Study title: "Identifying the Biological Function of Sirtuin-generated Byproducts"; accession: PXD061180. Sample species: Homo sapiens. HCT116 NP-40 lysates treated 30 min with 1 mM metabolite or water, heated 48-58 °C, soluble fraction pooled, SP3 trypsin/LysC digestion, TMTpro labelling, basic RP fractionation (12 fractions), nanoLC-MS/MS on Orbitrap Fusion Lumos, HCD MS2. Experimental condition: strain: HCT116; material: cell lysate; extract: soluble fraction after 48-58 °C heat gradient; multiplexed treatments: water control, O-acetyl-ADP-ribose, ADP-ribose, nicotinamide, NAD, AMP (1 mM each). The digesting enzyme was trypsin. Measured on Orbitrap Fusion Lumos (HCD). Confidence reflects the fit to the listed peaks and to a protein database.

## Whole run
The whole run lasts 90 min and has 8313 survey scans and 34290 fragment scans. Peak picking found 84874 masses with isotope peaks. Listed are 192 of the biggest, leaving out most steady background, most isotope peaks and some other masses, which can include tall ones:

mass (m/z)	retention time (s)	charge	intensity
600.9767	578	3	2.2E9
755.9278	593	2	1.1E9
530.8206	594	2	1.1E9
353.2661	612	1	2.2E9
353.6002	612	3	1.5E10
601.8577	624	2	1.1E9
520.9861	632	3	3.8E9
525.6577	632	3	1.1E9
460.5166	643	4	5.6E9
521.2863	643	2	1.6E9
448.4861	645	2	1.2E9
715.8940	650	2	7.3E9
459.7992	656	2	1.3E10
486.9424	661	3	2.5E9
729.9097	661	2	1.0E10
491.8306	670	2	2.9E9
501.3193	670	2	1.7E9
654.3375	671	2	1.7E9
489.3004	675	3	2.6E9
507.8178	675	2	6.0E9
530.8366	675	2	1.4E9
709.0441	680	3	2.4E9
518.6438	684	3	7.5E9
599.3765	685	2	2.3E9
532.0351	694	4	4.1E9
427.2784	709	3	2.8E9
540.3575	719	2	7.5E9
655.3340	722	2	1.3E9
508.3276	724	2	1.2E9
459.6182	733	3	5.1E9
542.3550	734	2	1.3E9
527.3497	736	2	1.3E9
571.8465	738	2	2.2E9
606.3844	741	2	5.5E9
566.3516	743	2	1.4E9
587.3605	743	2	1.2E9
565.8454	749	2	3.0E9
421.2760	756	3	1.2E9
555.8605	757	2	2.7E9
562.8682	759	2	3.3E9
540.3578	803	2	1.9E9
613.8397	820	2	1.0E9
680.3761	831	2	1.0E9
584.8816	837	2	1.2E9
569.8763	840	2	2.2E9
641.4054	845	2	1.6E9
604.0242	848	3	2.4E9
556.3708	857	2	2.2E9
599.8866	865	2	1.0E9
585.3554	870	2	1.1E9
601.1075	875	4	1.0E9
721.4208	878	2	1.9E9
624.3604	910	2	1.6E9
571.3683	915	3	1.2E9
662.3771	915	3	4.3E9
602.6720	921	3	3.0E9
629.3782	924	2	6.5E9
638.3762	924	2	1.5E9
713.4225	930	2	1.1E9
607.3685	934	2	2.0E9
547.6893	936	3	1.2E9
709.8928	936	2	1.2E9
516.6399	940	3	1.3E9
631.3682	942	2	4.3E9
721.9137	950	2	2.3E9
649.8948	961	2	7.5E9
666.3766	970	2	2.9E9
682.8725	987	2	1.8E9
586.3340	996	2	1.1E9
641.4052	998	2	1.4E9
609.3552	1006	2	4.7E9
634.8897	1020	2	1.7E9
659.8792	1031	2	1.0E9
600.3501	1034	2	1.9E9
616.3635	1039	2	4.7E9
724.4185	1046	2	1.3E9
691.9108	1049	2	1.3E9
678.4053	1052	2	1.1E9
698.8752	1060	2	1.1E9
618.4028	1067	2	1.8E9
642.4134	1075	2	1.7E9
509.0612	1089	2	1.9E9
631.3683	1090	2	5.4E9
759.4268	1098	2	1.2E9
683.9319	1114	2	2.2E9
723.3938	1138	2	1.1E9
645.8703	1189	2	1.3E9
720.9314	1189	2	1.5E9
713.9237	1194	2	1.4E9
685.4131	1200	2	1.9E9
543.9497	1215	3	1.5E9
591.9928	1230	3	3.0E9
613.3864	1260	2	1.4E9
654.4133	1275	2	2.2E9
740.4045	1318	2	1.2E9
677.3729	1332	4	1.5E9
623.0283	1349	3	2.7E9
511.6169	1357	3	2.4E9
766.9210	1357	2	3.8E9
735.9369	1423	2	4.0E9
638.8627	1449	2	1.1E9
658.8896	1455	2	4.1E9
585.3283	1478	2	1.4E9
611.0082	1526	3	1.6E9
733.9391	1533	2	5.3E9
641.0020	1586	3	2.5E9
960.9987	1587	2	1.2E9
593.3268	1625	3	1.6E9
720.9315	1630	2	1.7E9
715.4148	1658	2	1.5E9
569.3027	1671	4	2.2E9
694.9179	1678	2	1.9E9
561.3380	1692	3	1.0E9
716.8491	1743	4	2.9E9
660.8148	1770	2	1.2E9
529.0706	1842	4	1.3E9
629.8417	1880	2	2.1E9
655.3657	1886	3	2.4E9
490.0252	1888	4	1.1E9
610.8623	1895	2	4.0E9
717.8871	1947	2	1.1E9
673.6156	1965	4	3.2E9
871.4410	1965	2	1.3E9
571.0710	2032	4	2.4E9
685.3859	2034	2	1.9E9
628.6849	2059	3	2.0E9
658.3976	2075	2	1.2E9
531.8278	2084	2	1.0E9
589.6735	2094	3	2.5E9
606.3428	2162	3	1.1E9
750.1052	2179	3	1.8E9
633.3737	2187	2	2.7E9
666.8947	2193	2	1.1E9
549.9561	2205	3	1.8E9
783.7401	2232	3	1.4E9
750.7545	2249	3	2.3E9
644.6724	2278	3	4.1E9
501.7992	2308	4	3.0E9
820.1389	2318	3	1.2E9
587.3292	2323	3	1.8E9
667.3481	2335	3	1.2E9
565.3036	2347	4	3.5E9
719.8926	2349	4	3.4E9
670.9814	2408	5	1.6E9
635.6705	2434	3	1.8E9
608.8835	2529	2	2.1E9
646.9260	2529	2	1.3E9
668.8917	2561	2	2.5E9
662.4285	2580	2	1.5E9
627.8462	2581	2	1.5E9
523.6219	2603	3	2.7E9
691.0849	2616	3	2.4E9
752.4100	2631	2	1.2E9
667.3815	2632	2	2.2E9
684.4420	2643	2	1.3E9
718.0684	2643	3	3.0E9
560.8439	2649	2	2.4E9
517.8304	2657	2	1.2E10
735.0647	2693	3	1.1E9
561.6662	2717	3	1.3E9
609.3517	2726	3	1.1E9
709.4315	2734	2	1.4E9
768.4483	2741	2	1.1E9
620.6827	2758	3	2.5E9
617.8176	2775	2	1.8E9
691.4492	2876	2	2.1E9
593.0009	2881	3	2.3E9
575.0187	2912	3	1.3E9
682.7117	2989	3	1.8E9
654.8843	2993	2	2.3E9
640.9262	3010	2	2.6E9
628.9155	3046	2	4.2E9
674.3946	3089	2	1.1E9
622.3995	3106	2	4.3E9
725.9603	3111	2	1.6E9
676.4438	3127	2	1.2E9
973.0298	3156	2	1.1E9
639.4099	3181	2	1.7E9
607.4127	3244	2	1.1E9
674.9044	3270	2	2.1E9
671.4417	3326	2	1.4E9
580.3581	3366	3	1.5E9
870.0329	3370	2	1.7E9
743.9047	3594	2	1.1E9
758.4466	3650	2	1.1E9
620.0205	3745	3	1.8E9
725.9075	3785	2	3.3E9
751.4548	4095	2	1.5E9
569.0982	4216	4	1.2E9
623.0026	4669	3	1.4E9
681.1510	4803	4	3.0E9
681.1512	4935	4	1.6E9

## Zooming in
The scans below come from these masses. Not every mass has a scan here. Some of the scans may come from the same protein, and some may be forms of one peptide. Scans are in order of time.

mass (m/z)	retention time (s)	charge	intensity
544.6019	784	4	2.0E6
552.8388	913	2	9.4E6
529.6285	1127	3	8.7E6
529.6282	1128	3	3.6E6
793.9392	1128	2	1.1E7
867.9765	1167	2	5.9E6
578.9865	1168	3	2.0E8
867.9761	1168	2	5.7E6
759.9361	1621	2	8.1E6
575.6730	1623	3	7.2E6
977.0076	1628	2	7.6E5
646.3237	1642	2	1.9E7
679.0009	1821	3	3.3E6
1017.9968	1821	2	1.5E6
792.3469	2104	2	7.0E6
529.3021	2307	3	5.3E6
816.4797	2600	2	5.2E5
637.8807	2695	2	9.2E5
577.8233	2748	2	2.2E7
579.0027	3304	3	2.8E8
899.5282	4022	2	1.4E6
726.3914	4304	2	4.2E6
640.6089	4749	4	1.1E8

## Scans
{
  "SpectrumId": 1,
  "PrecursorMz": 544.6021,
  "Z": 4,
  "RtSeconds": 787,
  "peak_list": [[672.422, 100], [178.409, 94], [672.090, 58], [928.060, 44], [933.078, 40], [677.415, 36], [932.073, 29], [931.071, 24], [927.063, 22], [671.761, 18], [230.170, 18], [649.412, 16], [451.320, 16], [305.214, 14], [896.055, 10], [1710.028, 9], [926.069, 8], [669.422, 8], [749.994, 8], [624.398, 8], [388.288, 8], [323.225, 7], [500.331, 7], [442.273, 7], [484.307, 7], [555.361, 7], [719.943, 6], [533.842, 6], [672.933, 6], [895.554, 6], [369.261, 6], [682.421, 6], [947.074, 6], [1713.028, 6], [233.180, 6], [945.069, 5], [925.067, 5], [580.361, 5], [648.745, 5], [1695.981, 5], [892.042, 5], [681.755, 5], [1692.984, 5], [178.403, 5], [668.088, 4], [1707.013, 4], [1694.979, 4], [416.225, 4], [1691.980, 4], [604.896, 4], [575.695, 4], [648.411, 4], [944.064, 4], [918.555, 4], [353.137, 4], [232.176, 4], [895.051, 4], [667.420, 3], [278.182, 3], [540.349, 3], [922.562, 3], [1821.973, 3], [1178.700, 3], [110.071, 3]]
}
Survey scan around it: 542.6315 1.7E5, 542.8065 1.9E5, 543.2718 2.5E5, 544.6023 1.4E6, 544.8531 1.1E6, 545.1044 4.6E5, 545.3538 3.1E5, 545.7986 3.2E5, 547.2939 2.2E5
Peak identities:
451.320	y1 +K[+304.2071]
580.361	y2 +E
677.415	y3 +P
555.361	y4(2+) +K[+304.2071]
604.896	y5(2+) +V
669.422	y6(2+) +E
719.943	y7(2+) +T
369.261	b1(2+) +[+304.2071]-K[+304.2071]
484.307	b3(2+) +TE
533.842	b4(2+) +V
749.994	b5(2+) +K[+304.2071]
500.331	b5(3+)
575.695	b7(3+) +PE
540.349	precursor-NH3(4+)
305.214	intact tag
Call: [+304.2071]-K[+304.2071]TEVK[+304.2071]PEK[+304.2071]
Estimated confidence: 0.99
From: Ubiquitin carboxyl-terminal hydrolase 8 (USP8, P40818)

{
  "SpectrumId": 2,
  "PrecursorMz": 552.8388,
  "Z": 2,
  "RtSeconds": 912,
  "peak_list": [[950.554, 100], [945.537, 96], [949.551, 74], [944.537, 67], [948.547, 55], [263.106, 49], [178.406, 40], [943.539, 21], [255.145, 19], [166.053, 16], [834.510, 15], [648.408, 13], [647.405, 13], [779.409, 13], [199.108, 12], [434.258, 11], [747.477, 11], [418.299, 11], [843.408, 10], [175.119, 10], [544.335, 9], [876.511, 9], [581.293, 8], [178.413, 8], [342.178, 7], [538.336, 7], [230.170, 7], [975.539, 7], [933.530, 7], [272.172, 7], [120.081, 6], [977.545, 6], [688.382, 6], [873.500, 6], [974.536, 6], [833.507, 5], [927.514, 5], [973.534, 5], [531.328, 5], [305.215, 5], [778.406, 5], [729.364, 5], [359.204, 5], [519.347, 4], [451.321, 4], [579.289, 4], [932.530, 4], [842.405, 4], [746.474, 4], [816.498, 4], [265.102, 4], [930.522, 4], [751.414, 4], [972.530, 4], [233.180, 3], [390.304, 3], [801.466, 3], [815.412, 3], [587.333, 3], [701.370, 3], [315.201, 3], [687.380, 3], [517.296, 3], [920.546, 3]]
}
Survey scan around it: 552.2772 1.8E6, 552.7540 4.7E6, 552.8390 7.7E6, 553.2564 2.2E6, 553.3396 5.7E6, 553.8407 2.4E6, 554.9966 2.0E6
Peak identities:
175.119	y1 +R
272.172	y2 +P
359.204	y3 +S
687.380	y6 +TQV
418.299	b1 +[+304.2071]-L
519.347	b2 +T
647.405	b3 +Q
746.474	b4 +V
833.507	b5 +S
255.145	y2-NH3
342.178	y3-NH3
390.304	a1
305.215	intact tag
Call: [+304.2071]-LTQVSPR
Estimated confidence: 0.90
From: Pre-mRNA-splicing factor CWC22 homolog (CWC22, Q9HCG8)

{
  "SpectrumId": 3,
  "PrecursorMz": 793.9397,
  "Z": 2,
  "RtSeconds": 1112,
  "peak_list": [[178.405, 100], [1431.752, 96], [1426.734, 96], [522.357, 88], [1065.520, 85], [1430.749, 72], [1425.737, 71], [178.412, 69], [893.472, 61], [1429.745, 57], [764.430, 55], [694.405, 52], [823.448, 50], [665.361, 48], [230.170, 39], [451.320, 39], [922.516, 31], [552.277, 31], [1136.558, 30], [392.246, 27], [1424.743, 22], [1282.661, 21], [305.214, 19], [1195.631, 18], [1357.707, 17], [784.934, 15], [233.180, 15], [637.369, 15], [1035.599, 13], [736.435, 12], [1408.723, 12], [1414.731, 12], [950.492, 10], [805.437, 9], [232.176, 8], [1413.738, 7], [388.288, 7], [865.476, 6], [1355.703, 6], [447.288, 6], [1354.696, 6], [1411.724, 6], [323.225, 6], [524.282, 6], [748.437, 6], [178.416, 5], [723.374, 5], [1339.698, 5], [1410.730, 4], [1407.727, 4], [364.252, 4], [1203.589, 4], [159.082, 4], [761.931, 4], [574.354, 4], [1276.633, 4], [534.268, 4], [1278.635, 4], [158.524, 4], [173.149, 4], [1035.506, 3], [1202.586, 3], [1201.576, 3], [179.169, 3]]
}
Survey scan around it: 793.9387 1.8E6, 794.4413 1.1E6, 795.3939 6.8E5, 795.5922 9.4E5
Peak identities:
451.320	y1 +K[+304.2071]
522.357	y2 +A
694.405	y4 +GD
823.448	y5 +E
922.516	y6 +V
1035.599	y7 +L
1195.631	y8 +C[+57.0215]
392.246	b1 +[+304.2071]-S
552.277	b2 +C[+57.0215]
665.361	b3 +L
764.430	b4 +V
893.472	b5 +E
950.492	b6 +G
1065.520	b7 +D
1136.558	b8 +A
805.437	y5-H2O
534.268	b2-H2O
364.252	a1
524.282	a2
637.369	a3
736.435	a4
865.476	a5
784.934	precursor-H2O(2+)
305.214	intact tag
Call: [+304.2071]-SC[+57.0215]LVEGDAK[+304.2071]
Estimated confidence: 0.99
From: Tyrosine-protein phosphatase non-receptor type 12 (PTPN12, Q05209)

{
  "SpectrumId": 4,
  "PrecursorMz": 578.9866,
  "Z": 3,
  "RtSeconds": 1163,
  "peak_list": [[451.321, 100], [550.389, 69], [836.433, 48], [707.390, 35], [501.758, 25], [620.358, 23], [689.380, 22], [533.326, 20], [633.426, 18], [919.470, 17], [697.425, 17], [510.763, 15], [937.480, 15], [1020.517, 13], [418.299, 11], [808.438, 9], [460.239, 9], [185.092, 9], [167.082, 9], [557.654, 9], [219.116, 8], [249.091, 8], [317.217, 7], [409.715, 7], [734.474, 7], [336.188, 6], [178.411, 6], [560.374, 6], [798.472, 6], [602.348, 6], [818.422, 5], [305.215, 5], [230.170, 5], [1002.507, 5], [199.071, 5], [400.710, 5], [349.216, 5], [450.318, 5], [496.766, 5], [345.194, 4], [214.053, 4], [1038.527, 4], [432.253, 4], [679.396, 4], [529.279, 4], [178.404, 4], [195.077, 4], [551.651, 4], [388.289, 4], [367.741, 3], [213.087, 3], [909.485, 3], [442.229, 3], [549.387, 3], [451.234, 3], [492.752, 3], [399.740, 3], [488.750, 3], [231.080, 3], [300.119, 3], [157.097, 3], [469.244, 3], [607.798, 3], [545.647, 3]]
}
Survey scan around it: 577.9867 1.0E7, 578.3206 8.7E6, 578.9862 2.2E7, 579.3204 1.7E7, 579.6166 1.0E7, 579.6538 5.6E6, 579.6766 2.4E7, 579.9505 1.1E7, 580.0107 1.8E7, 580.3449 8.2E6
Peak identities:
451.321	y1 +K[+304.2071]
550.389	y2 +V
697.425	y3 +M[+15.9949]
349.216	y3(2+)
798.472	y4 +T
399.740	y4(2+)
418.299	b1 +[+304.2071]-L
533.326	b2 +D
620.358	b3 +S
707.390	b4 +S
836.433	b5 +E
937.480	b6 +T
1038.527	b7 +T
633.426	y3-CH4SO
317.217	y3-CH4SO(2+)
734.474	y4-CH4SO
367.741	y4-CH4SO(2+)
602.348	b3-H2O
689.380	b4-H2O
818.422	b5-H2O
919.470	b6-H2O
1020.517	b7-H2O
679.396	a4
808.438	a5
909.485	a6
557.654	precursor-CH4SO(3+)
231.080	int(TM[+15.9949]-H2O)
249.091	int(TM[+15.9949])
305.215	intact tag
Call: [+304.2071]-LDSSETTM[+15.9949]VK[+304.2071]
Estimated confidence: 0.99
From: SUMO-activating enzyme subunit 1 (SAE1, Q9UBE0)

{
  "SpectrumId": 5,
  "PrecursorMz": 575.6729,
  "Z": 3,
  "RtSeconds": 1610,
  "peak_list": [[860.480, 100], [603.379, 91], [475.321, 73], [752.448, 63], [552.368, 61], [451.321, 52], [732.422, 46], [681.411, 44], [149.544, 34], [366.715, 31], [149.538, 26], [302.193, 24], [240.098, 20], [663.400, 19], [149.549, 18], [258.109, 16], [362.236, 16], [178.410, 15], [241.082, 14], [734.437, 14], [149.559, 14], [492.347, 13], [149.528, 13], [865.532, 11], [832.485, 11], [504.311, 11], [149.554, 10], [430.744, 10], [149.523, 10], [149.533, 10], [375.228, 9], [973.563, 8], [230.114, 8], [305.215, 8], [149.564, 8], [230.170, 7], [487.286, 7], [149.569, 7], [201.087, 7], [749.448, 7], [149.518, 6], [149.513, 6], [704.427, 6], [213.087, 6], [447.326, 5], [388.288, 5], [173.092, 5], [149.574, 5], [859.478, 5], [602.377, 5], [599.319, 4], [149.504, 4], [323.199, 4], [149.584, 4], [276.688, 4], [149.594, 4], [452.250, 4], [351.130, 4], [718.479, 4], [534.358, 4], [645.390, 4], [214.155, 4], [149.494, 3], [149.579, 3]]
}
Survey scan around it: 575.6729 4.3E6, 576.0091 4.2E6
Peak identities:
451.321	y1 +K[+304.2071]
552.368	y2 +T
276.688	y2(2+)
681.411	y3 +E
752.448	y4 +A
865.532	y5 +I
362.236	b1 +[+304.2071]-G
475.321	b2 +L
603.379	b3 +Q
732.422	b4 +E
860.480	b5 +Q
973.563	b6 +I
534.358	y2-H2O
663.400	y3-H2O
734.437	y4-H2O
447.326	a2
704.427	a4
832.485	a5
173.092	int(AE-CO)
201.087	int(AE)
230.114	int(QE-CO)
240.098	int(QE-H2O)
258.109	int(QE)
305.215	intact tag
Call: [+304.2071]-GLQEQIAETK[+304.2071]
Estimated confidence: 0.99
From: GRIP and coiled-coil domain-containing protein 1 (GCC1, Q96CN9)

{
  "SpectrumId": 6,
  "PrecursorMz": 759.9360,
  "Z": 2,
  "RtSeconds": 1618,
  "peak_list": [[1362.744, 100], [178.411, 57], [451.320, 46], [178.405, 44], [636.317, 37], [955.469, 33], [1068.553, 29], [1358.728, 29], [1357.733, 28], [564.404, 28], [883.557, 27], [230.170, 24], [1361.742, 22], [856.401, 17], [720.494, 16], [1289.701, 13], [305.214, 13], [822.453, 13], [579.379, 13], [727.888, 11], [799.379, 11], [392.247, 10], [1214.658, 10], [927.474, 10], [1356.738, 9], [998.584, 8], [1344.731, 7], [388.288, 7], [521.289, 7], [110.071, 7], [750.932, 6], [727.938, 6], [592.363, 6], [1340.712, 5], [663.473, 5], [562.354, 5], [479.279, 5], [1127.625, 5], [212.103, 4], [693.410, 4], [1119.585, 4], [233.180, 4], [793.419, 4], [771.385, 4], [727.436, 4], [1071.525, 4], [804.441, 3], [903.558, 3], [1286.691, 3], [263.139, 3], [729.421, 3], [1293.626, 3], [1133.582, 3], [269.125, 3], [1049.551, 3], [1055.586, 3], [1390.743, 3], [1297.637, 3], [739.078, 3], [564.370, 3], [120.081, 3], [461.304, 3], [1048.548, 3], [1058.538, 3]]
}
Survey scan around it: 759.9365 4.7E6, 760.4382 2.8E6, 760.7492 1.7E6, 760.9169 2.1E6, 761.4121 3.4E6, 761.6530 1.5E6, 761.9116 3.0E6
Peak identities:
451.320	y1 +K[+304.2071]
564.404	y2 +L
663.473	y3 +V
720.494	y4 +G
883.557	y5 +Y
998.584	y6 +D
1127.625	y7 +E
392.247	b1 +[+304.2071]-S
521.289	b2 +E
636.317	b3 +D
799.379	b4 +Y
856.401	b5 +G
955.469	b6 +V
1068.553	b7 +L
771.385	a4
927.474	a6
750.932	precursor-H2O(2+)
305.214	intact tag
Call: [+304.2071]-SEDYGVLK[+304.2071]
Estimated confidence: 0.99
From: Peroxiredoxin-2 (PRDX2, P32119)

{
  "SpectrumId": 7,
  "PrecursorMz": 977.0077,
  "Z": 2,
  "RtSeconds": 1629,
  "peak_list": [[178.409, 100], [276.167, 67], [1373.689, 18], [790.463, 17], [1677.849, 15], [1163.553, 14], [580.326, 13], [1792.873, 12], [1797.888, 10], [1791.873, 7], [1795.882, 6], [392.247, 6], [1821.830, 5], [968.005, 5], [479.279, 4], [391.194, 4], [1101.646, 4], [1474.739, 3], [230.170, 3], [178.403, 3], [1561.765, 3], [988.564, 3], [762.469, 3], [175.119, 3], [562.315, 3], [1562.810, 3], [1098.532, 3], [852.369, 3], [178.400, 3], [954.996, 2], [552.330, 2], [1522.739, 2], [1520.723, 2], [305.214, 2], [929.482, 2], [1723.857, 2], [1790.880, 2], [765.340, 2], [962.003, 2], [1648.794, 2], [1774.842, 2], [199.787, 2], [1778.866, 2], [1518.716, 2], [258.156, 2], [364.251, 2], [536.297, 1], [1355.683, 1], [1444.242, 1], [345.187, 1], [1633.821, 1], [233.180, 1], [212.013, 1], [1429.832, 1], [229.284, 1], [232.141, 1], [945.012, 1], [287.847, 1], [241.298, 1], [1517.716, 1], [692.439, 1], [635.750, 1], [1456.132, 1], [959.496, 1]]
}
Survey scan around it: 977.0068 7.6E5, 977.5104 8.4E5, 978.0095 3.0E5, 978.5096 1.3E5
Peak identities:
175.119	y1 +R
276.167	y2 +T
391.194	y3 +N[+0.9840]
765.340	y7
852.369	y8 +S
1163.553	y11 +PTI
1373.689	y13 +PL
1474.739	y14 +T
1561.765	y15 +S
392.247	b1 +[+304.2071]-S
479.279	b2 +S
580.326	b3 +T
790.463	b5 +PL
988.564	b7 +PT
1101.646	b8 +I
1562.810	b13
1677.849	b14 +N[+0.9840]
258.156	y2-H2O
1355.683	y13-H2O
562.315	b3-H2O
364.251	a1
552.330	a3
762.469	a5
968.005	precursor-H2O(2+)
305.214	intact tag
Call: [+304.2071]-SSTPLPTISSSAEN[+0.9840]TR
Estimated confidence: 0.99
From: Lamina-associated polypeptide 2, isoforms beta/gamma (TMPO, P42167)

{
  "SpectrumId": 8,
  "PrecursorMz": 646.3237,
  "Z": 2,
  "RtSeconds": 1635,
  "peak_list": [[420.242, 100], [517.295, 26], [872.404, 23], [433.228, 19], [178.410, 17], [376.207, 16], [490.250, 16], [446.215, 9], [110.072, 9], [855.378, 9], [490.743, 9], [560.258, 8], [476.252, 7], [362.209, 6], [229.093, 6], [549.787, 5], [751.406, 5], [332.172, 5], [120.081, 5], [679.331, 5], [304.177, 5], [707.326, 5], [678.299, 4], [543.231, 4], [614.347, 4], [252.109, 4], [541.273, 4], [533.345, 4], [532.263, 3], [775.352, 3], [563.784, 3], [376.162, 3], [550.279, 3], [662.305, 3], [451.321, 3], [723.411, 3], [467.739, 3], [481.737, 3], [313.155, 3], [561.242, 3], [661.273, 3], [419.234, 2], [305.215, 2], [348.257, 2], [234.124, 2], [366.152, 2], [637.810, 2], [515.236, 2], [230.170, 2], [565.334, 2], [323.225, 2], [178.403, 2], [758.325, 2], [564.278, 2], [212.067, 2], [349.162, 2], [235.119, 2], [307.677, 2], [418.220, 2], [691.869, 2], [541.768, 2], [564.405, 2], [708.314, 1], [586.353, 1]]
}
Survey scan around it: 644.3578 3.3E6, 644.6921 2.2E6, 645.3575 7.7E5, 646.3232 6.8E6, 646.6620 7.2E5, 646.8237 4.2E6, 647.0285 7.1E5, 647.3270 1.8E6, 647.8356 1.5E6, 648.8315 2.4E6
Peak identities:
313.155	y2 +FF
678.299	y5 +HNN
775.352	y6 +P
872.404	y7 +P
420.242	b1 +[+304.2071]-D
517.295	b2 +P
614.347	b3 +P
751.406	b4 +H
376.207	b4(2+)
433.228	b5(2+) +N
490.250	b6(2+) +N
563.784	b7(2+) +F
661.273	y5-NH3
758.325	y6-NH3
855.378	y7-NH3
481.737	b6-NH3(2+)
586.353	a3
723.411	a4
637.810	precursor-NH3(2+)
229.093	int(NN)
235.119	int(PH)
252.109	int(HN)
332.172	int(PPH)
349.162	int(PHN)
366.152	int(HNN)
376.162	int(NNF)
446.215	int(PPHN)
560.258	int(PPHNN)
707.326	int(PPHNNF)
110.072	H immonium
120.081	F immonium
305.215	intact tag
Call: [+304.2071]-DPPHNNFF
Estimated confidence: 0.99
From: SUMO-activating enzyme subunit 1 (SAE1, Q9UBE0)

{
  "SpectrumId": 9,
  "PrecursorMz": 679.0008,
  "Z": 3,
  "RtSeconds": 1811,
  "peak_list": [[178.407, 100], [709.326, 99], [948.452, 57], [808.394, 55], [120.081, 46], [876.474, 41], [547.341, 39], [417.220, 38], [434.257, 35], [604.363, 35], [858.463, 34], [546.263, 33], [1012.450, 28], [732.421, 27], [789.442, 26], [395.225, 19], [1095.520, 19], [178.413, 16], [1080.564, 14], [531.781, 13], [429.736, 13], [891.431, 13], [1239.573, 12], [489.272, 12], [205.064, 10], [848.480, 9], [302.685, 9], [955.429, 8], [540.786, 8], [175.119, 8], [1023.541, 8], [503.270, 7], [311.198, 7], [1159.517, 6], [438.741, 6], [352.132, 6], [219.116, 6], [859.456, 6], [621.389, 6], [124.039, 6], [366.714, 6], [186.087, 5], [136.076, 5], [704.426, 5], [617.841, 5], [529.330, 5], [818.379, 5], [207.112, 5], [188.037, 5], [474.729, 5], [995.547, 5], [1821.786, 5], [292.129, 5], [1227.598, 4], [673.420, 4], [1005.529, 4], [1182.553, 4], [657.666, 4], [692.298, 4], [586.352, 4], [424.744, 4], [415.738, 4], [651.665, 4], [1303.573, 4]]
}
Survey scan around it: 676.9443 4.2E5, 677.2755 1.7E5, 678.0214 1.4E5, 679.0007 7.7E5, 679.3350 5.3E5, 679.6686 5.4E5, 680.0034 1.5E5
Peak identities:
175.119	y1 +R
417.220	y4 +GNA
546.263	y5 +E
709.326	y6 +Y
808.394	y7 +V
955.429	y8 +M[+15.9949]
1012.450	y9 +G
1159.517	y10 +F
1303.573	y12 +GS
434.257	b1 +[+304.2071]-E
547.341	b2 +L
604.363	b3 +G
732.421	b4 +Q
789.442	b5 +G
876.474	b6 +S
1023.541	b7 +F
1080.564	b8 +G
1227.598	b9 +M[+15.9949]
692.298	y6-NH3
891.431	y8-CH4SO
948.452	y9-CH4SO
1095.520	y10-CH4SO
1182.553	y11-CH4SO
1239.573	y12-CH4SO
529.330	b2-H2O
586.352	b3-H2O
858.463	b6-H2O
1005.529	b7-H2O
704.426	a4
848.480	a6
995.547	a7
657.666	precursor-CH4SO(3+)
186.087	int(GQ)
205.064	int(GM[+15.9949])
292.129	int(GSF)
352.132	int(FGM[+15.9949])
120.081	F immonium
136.076	Y immonium
Call: [+304.2071]-ELGQGSFGM[+15.9949]VYEGNAR
Estimated confidence: 0.99
From: Insulin receptor (INSR, P06213)

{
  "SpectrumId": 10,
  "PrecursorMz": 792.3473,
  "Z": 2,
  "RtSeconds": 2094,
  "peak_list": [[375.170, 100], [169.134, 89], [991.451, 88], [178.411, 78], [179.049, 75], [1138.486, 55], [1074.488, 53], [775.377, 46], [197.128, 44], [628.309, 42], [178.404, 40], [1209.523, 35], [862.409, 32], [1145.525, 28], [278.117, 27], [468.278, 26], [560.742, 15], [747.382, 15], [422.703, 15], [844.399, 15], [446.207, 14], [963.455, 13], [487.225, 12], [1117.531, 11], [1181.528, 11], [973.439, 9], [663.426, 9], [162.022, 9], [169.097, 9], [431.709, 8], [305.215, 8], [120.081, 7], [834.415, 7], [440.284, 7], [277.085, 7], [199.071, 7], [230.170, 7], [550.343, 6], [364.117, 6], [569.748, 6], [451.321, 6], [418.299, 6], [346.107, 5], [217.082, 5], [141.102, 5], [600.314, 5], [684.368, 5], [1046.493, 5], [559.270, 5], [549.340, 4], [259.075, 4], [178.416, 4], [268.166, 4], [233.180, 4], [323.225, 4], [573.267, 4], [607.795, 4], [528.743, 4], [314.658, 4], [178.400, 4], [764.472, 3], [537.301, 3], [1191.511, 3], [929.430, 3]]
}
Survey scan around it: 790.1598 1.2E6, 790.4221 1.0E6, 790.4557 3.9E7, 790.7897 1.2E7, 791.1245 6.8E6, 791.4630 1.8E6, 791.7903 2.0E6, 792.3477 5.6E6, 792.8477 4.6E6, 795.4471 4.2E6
Peak identities:
179.049	y1 +C[+57.0215]
278.117	y2 +V
375.170	y3 +P
446.207	y4 +A
468.278	b1 +[+304.2071]-Y
628.309	b2 +C[+57.0215]
775.377	b3 +F
862.409	b4 +S
991.451	b5 +E
1138.486	b6 +M[+15.9949]
1209.523	b7 +A
844.399	b4-H2O
973.439	b5-H2O
1074.488	b6-CH4SO
1145.525	b7-CH4SO
1191.511	b7-H2O
440.284	a1
600.314	a2
747.382	a3
834.415	a4
963.455	a5
1181.528	a7
141.102	int(AP-CO)
169.097	int(AP)
169.134	int(PV-CO)
197.128	int(PV)
199.071	int(SE-H2O)
217.082	int(SE)
259.075	int(EM[+15.9949]-H2O)
268.166	int(APV)
277.085	int(EM[+15.9949])
346.107	int(SEM[+15.9949]-H2O)
364.117	int(SEM[+15.9949])
120.081	F immonium
305.215	intact tag
Call: [+304.2071]-YC[+57.0215]FSEM[+15.9949]APVC[+57.0215]
Estimated confidence: 0.99
From: SUMO-activating enzyme subunit 1 (SAE1, Q9UBE0)

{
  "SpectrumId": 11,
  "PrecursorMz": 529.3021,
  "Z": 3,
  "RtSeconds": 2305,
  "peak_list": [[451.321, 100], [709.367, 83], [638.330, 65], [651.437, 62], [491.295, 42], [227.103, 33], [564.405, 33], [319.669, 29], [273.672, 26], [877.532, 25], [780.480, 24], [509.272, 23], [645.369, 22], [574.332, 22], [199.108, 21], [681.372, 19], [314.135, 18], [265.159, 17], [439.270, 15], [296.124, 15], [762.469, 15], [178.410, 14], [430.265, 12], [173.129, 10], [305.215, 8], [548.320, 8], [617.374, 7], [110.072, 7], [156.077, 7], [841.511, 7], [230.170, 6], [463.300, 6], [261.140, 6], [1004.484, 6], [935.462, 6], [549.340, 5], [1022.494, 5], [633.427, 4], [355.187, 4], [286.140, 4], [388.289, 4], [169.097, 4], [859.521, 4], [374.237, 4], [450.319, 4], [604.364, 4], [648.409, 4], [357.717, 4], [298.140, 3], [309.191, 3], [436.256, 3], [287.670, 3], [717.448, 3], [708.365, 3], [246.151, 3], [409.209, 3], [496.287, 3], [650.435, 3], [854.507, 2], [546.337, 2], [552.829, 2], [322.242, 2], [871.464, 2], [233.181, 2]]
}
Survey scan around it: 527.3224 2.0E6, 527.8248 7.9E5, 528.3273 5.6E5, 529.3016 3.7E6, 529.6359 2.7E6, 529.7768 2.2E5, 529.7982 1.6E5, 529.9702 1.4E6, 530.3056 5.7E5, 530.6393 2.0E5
Peak identities:
451.321	y1 +K[+304.2071]
564.405	y2 +L
651.437	y3 +S
780.480	y4 +E
877.532	y5 +P
439.270	y5(2+)
491.295	b1 +[+304.2071]-W
638.330	b2 +M[+15.9949]
709.367	b3 +A
935.462	b5 +PE
1022.494	b6 +S
633.427	y3-H2O
762.469	y4-H2O
859.521	y5-H2O
430.265	y5-H2O(2+)
574.332	b2-CH4SO
645.369	b3-CH4SO
871.464	b5-CH4SO
1004.484	b6-H2O
463.300	a1
681.372	a3
169.097	int(AP)
199.108	int(PE-CO)
227.103	int(PE)
296.124	int(PES-H2O)
298.140	int(APE)
314.135	int(PES)
305.215	intact tag
Call: [+304.2071]-WM[+15.9949]APESLK[+304.2071]
Estimated confidence: 0.99
From: Insulin receptor (INSR, P06213) (or a close relative)

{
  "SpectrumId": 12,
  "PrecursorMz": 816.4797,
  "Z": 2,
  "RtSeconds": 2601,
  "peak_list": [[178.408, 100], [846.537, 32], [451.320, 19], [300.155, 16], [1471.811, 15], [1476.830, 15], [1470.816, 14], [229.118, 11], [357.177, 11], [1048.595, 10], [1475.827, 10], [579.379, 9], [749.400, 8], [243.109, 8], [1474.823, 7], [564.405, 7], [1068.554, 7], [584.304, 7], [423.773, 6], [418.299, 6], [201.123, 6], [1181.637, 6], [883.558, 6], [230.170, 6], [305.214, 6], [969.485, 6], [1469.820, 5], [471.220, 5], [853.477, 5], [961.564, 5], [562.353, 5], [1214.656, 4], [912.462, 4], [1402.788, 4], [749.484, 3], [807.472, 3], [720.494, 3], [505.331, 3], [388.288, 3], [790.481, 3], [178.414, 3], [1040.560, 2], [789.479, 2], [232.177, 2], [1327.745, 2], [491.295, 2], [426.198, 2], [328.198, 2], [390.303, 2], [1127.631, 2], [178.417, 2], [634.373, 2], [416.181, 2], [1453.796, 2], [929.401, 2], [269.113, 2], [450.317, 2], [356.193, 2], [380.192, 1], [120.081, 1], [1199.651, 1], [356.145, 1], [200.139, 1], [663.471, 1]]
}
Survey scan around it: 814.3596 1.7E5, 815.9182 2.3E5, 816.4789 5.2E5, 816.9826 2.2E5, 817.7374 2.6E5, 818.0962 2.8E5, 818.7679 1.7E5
Compared with scan 6, this peptide measures about 113.09 Da heavier. Recurring here: that scan's y1, y2, y3, y4, y5 and y7. Shifted by that mass: scan 6's b1 to 505.331 (b2 here), b2 to 634.373 (b3 here), b3 to 749.400 (b4 here), b4 to 912.462 (b5 here), b5 to 969.485 (b6 here).
Peak identities:
451.320	y1 +K[+304.2071]
564.405	y2 +L
663.471	y3 +V
720.494	y4 +G
883.558	y5 +Y
1127.631	y7 +ED
1214.656	y8 +S
418.299	b1 +[+304.2071]-L
505.331	b2 +S
634.373	b3 +E
749.400	b4 +D
912.462	b5 +Y
969.485	b6 +G
1068.554	b7 +V
1181.637	b8 +L
390.303	a1
1040.560	a7
807.472	precursor-H2O(2+)
305.214	intact tag
Call: [+304.2071]-LSEDYGVLK[+304.2071]
Estimated confidence: 0.99
From: Peroxiredoxin-2 (PRDX2, P32119)

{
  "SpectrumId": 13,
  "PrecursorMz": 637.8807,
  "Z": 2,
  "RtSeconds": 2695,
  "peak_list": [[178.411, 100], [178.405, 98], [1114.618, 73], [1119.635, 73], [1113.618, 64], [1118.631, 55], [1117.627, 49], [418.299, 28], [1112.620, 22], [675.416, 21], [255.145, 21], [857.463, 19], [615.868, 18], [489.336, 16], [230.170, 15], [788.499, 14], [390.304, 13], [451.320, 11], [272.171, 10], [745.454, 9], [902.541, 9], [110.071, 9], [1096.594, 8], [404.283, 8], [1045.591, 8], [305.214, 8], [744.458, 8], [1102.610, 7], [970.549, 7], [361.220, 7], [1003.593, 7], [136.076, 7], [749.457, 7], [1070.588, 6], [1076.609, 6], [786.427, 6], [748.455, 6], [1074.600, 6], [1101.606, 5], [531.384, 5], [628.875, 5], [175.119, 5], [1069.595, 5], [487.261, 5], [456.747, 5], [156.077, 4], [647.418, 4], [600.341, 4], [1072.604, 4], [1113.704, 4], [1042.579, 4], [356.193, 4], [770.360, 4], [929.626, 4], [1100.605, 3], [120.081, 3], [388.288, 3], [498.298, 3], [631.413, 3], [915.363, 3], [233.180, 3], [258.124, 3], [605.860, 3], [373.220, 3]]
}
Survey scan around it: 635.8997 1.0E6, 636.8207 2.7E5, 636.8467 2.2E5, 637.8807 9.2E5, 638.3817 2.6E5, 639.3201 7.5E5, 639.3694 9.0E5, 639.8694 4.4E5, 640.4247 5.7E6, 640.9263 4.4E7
Peak identities:
175.119	y1 +R
272.171	y2 +P
373.220	y3 +T
487.261	y4 +N
600.341	y5 +I
786.427	y6 +W
857.463	y7 +A
418.299	b1 +[+304.2071]-L
489.336	b2 +A
675.416	b3 +W
788.499	b4 +I
902.541	b5 +N
1003.593	b6 +T
255.145	y2-NH3
356.193	y3-NH3
390.304	a1
647.418	a3
628.875	precursor-H2O(2+)
305.214	intact tag
Call: [+304.2071]-LAWINTPR
Estimated confidence: 0.99
From: Peroxiredoxin-2 (PRDX2, P32119) (or a close relative)

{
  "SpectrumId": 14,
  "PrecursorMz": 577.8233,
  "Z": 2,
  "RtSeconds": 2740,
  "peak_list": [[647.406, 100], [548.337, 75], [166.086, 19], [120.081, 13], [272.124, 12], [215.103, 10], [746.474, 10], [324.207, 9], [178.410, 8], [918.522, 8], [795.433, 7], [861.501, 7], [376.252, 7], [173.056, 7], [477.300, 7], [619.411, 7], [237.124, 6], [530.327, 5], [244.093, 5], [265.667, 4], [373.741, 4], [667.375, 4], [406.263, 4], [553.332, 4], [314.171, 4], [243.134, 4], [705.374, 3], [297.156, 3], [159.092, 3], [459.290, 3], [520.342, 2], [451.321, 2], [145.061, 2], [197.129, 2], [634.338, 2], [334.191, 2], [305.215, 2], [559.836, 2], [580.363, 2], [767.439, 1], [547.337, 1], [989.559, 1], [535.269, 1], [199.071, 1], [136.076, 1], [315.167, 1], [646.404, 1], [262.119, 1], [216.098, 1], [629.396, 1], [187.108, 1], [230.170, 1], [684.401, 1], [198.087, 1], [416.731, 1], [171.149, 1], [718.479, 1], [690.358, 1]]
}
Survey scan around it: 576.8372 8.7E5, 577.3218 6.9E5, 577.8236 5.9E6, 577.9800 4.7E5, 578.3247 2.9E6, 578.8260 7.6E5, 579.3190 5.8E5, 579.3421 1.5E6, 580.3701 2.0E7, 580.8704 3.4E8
Peak identities:
166.086	y1 +F
237.124	y2 +A
376.252	b1 +[+304.2071]-A
477.300	b2 +T
548.337	b3 +A
647.406	b4 +V
746.474	b5 +V
861.501	b6 +D
918.522	b7 +G
989.559	b8 +A
459.290	b2-H2O
530.327	b3-H2O
629.396	b4-H2O
520.342	a3
619.411	a4
718.479	a5
145.061	int(DG-CO)
173.056	int(DG)
187.108	int(VD-CO)
215.103	int(VD)
244.093	int(DGA)
272.124	int(VDG)
314.171	int(VVD)
120.081	F immonium
305.215	intact tag
Call: [+304.2071]-ATAVVDGAF
Estimated confidence: 0.99
From: Peroxiredoxin-2 (PRDX2, P32119)

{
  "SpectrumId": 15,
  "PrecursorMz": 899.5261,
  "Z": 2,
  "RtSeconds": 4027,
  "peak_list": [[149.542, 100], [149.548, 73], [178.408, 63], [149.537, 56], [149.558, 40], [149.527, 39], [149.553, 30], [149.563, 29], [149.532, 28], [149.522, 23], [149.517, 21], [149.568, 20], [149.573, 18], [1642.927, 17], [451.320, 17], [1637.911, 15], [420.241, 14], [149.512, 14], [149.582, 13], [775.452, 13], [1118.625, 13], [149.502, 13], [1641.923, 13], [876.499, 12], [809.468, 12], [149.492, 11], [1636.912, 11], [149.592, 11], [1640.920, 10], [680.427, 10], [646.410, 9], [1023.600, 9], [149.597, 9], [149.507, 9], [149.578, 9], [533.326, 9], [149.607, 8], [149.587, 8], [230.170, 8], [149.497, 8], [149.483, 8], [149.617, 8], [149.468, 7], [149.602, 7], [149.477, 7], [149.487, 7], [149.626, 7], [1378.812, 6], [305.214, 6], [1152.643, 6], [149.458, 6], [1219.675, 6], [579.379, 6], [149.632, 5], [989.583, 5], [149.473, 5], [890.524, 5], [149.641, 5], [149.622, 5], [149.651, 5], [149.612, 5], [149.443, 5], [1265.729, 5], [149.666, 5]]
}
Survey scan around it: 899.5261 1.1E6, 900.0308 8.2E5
Peak identities:
451.320	y1 +K[+304.2071]
579.379	y2 +Q
680.427	y3 +T
809.468	y4 +E
1023.600	y6 +TI
1152.643	y7 +E
1265.729	y8 +L
1378.812	y9 +L
420.241	b1 +[+304.2071]-D
533.326	b2 +L
646.410	b3 +L
775.452	b4 +E
876.499	b5 +T
989.583	b6 +I
1118.625	b7 +E
1219.675	b8 +T
890.524	precursor-H2O(2+)
305.214	intact tag
Call: [+304.2071]-DLLETIETQK[+304.2071]
Estimated confidence: 0.99
From: GRIP and coiled-coil domain-containing protein 1 (GCC1, Q96CN9)

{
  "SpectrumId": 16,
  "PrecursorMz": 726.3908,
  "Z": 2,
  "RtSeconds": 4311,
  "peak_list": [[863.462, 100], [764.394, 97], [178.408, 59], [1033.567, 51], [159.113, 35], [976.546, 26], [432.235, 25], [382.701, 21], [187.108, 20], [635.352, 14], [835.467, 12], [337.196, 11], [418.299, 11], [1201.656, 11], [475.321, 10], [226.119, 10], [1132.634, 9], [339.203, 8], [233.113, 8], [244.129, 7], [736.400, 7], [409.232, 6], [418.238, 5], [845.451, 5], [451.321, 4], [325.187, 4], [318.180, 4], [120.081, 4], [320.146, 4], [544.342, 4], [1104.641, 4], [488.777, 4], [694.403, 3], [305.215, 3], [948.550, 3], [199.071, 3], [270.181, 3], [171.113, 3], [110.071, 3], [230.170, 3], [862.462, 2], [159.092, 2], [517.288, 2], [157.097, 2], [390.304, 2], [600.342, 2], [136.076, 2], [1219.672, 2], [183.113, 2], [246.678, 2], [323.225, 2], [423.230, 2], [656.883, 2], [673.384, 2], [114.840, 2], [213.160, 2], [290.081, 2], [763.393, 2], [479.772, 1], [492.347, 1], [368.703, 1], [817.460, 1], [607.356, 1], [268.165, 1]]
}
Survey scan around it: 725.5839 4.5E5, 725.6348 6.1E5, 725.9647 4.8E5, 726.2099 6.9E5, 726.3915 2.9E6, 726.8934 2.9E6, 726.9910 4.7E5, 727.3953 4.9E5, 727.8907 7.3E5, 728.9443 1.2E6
Peak identities:
233.113	y2 +VD
320.146	y3 +S
418.299	b1 +[+304.2071]-L
475.321	b2 +G
635.352	b3 +C[+57.0215]
764.394	b4 +E
863.462	b5 +V
976.546	b6 +L
1033.567	b7 +G
1132.634	b8 +V
1219.672	b9 +S
845.451	b5-H2O
1201.656	b9-H2O
390.304	a1
607.356	a3
736.400	a4
835.467	a5
948.550	a6
1104.641	a8
157.097	int(GV)
159.113	int(VS-CO)
171.113	int(LG)
187.108	int(VS)
213.160	int(VL)
226.119	int(GVS-H2O)
244.129	int(GVS)
270.181	int(VLG)
290.081	int(C[+57.0215]E)
305.215	intact tag
Call: [+304.2071]-LGC[+57.0215]EVLGVSVD
Estimated confidence: 0.99
From: Peroxiredoxin-2 (PRDX2, P32119)

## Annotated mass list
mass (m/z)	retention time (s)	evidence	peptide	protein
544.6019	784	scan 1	[+304.2071]-K[+304.2071]TEVK[+304.2071]PEK[+304.2071]	USP8
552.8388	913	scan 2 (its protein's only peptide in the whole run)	[+304.2071]-LTQVSPR	CWC22 (rests on one peptide)
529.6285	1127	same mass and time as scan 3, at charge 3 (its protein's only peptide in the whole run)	[+304.2071]-SC[+57.0215]LVEGDAK[+304.2071]	PTPN12 (rests on one peptide)
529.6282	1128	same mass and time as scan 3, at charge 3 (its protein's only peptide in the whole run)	[+304.2071]-SC[+57.0215]LVEGDAK[+304.2071]	PTPN12 (rests on one peptide)
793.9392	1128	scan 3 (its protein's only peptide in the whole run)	[+304.2071]-SC[+57.0215]LVEGDAK[+304.2071]	PTPN12 (rests on one peptide)
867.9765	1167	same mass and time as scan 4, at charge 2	[+304.2071]-LDSSETTM[+15.9949]VK[+304.2071]	SAE1
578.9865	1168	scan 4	[+304.2071]-LDSSETTM[+15.9949]VK[+304.2071]	SAE1
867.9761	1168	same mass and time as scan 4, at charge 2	[+304.2071]-LDSSETTM[+15.9949]VK[+304.2071]	SAE1
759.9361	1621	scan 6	[+304.2071]-SEDYGVLK[+304.2071]	PRDX2
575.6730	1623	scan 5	[+304.2071]-GLQEQIAETK[+304.2071]	GCC1
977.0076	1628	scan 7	[+304.2071]-SSTPLPTISSSAEN[+0.9840]TR	TMPO
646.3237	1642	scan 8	[+304.2071]-DPPHNNFF	SAE1
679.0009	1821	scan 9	[+304.2071]-ELGQGSFGM[+15.9949]VYEGNAR	INSR
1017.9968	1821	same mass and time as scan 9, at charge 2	[+304.2071]-ELGQGSFGM[+15.9949]VYEGNAR	INSR
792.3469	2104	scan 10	[+304.2071]-YC[+57.0215]FSEM[+15.9949]APVC[+57.0215]	SAE1
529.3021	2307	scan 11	[+304.2071]-WM[+15.9949]APESLK[+304.2071]	INSR (or a close relative)
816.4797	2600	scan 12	[+304.2071]-LSEDYGVLK[+304.2071]	PRDX2
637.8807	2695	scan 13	[+304.2071]-LAWINTPR	PRDX2 (or a close relative)
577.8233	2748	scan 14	[+304.2071]-ATAVVDGAF	PRDX2
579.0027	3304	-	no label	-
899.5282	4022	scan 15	[+304.2071]-DLLETIETQK[+304.2071]	GCC1
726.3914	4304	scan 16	[+304.2071]-LGC[+57.0215]EVLGVSVD	PRDX2
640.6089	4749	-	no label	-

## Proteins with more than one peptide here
- Scans 4, 8 and 10: 3 peptides of SUMO-activating enzyme subunit 1 (SAE1, Q9UBE0). These scans cover residues 199-208, 294-303 and 322-329 of its 346 residues.
- Scans 5 and 15: 2 peptides of GRIP and coiled-coil domain-containing protein 1 (GCC1, Q96CN9). These scans cover residues 16-25 and 217-226 of its 775 residues.
- Scans 6, 12, 13, 14 and 16: 5 peptides of Peroxiredoxin-2 (PRDX2, P32119). These scans cover residues 17-25, 68-78, 84-91 and 111-119 of its 198 residues. 1 of the peptides could also come from a close relative.
- Scans 9 and 11: 2 peptides of Insulin receptor (INSR, P06213). These scans cover residues 1028-1043 and 1202-1209 of its 1382 residues. 1 of the peptides could also come from a close relative.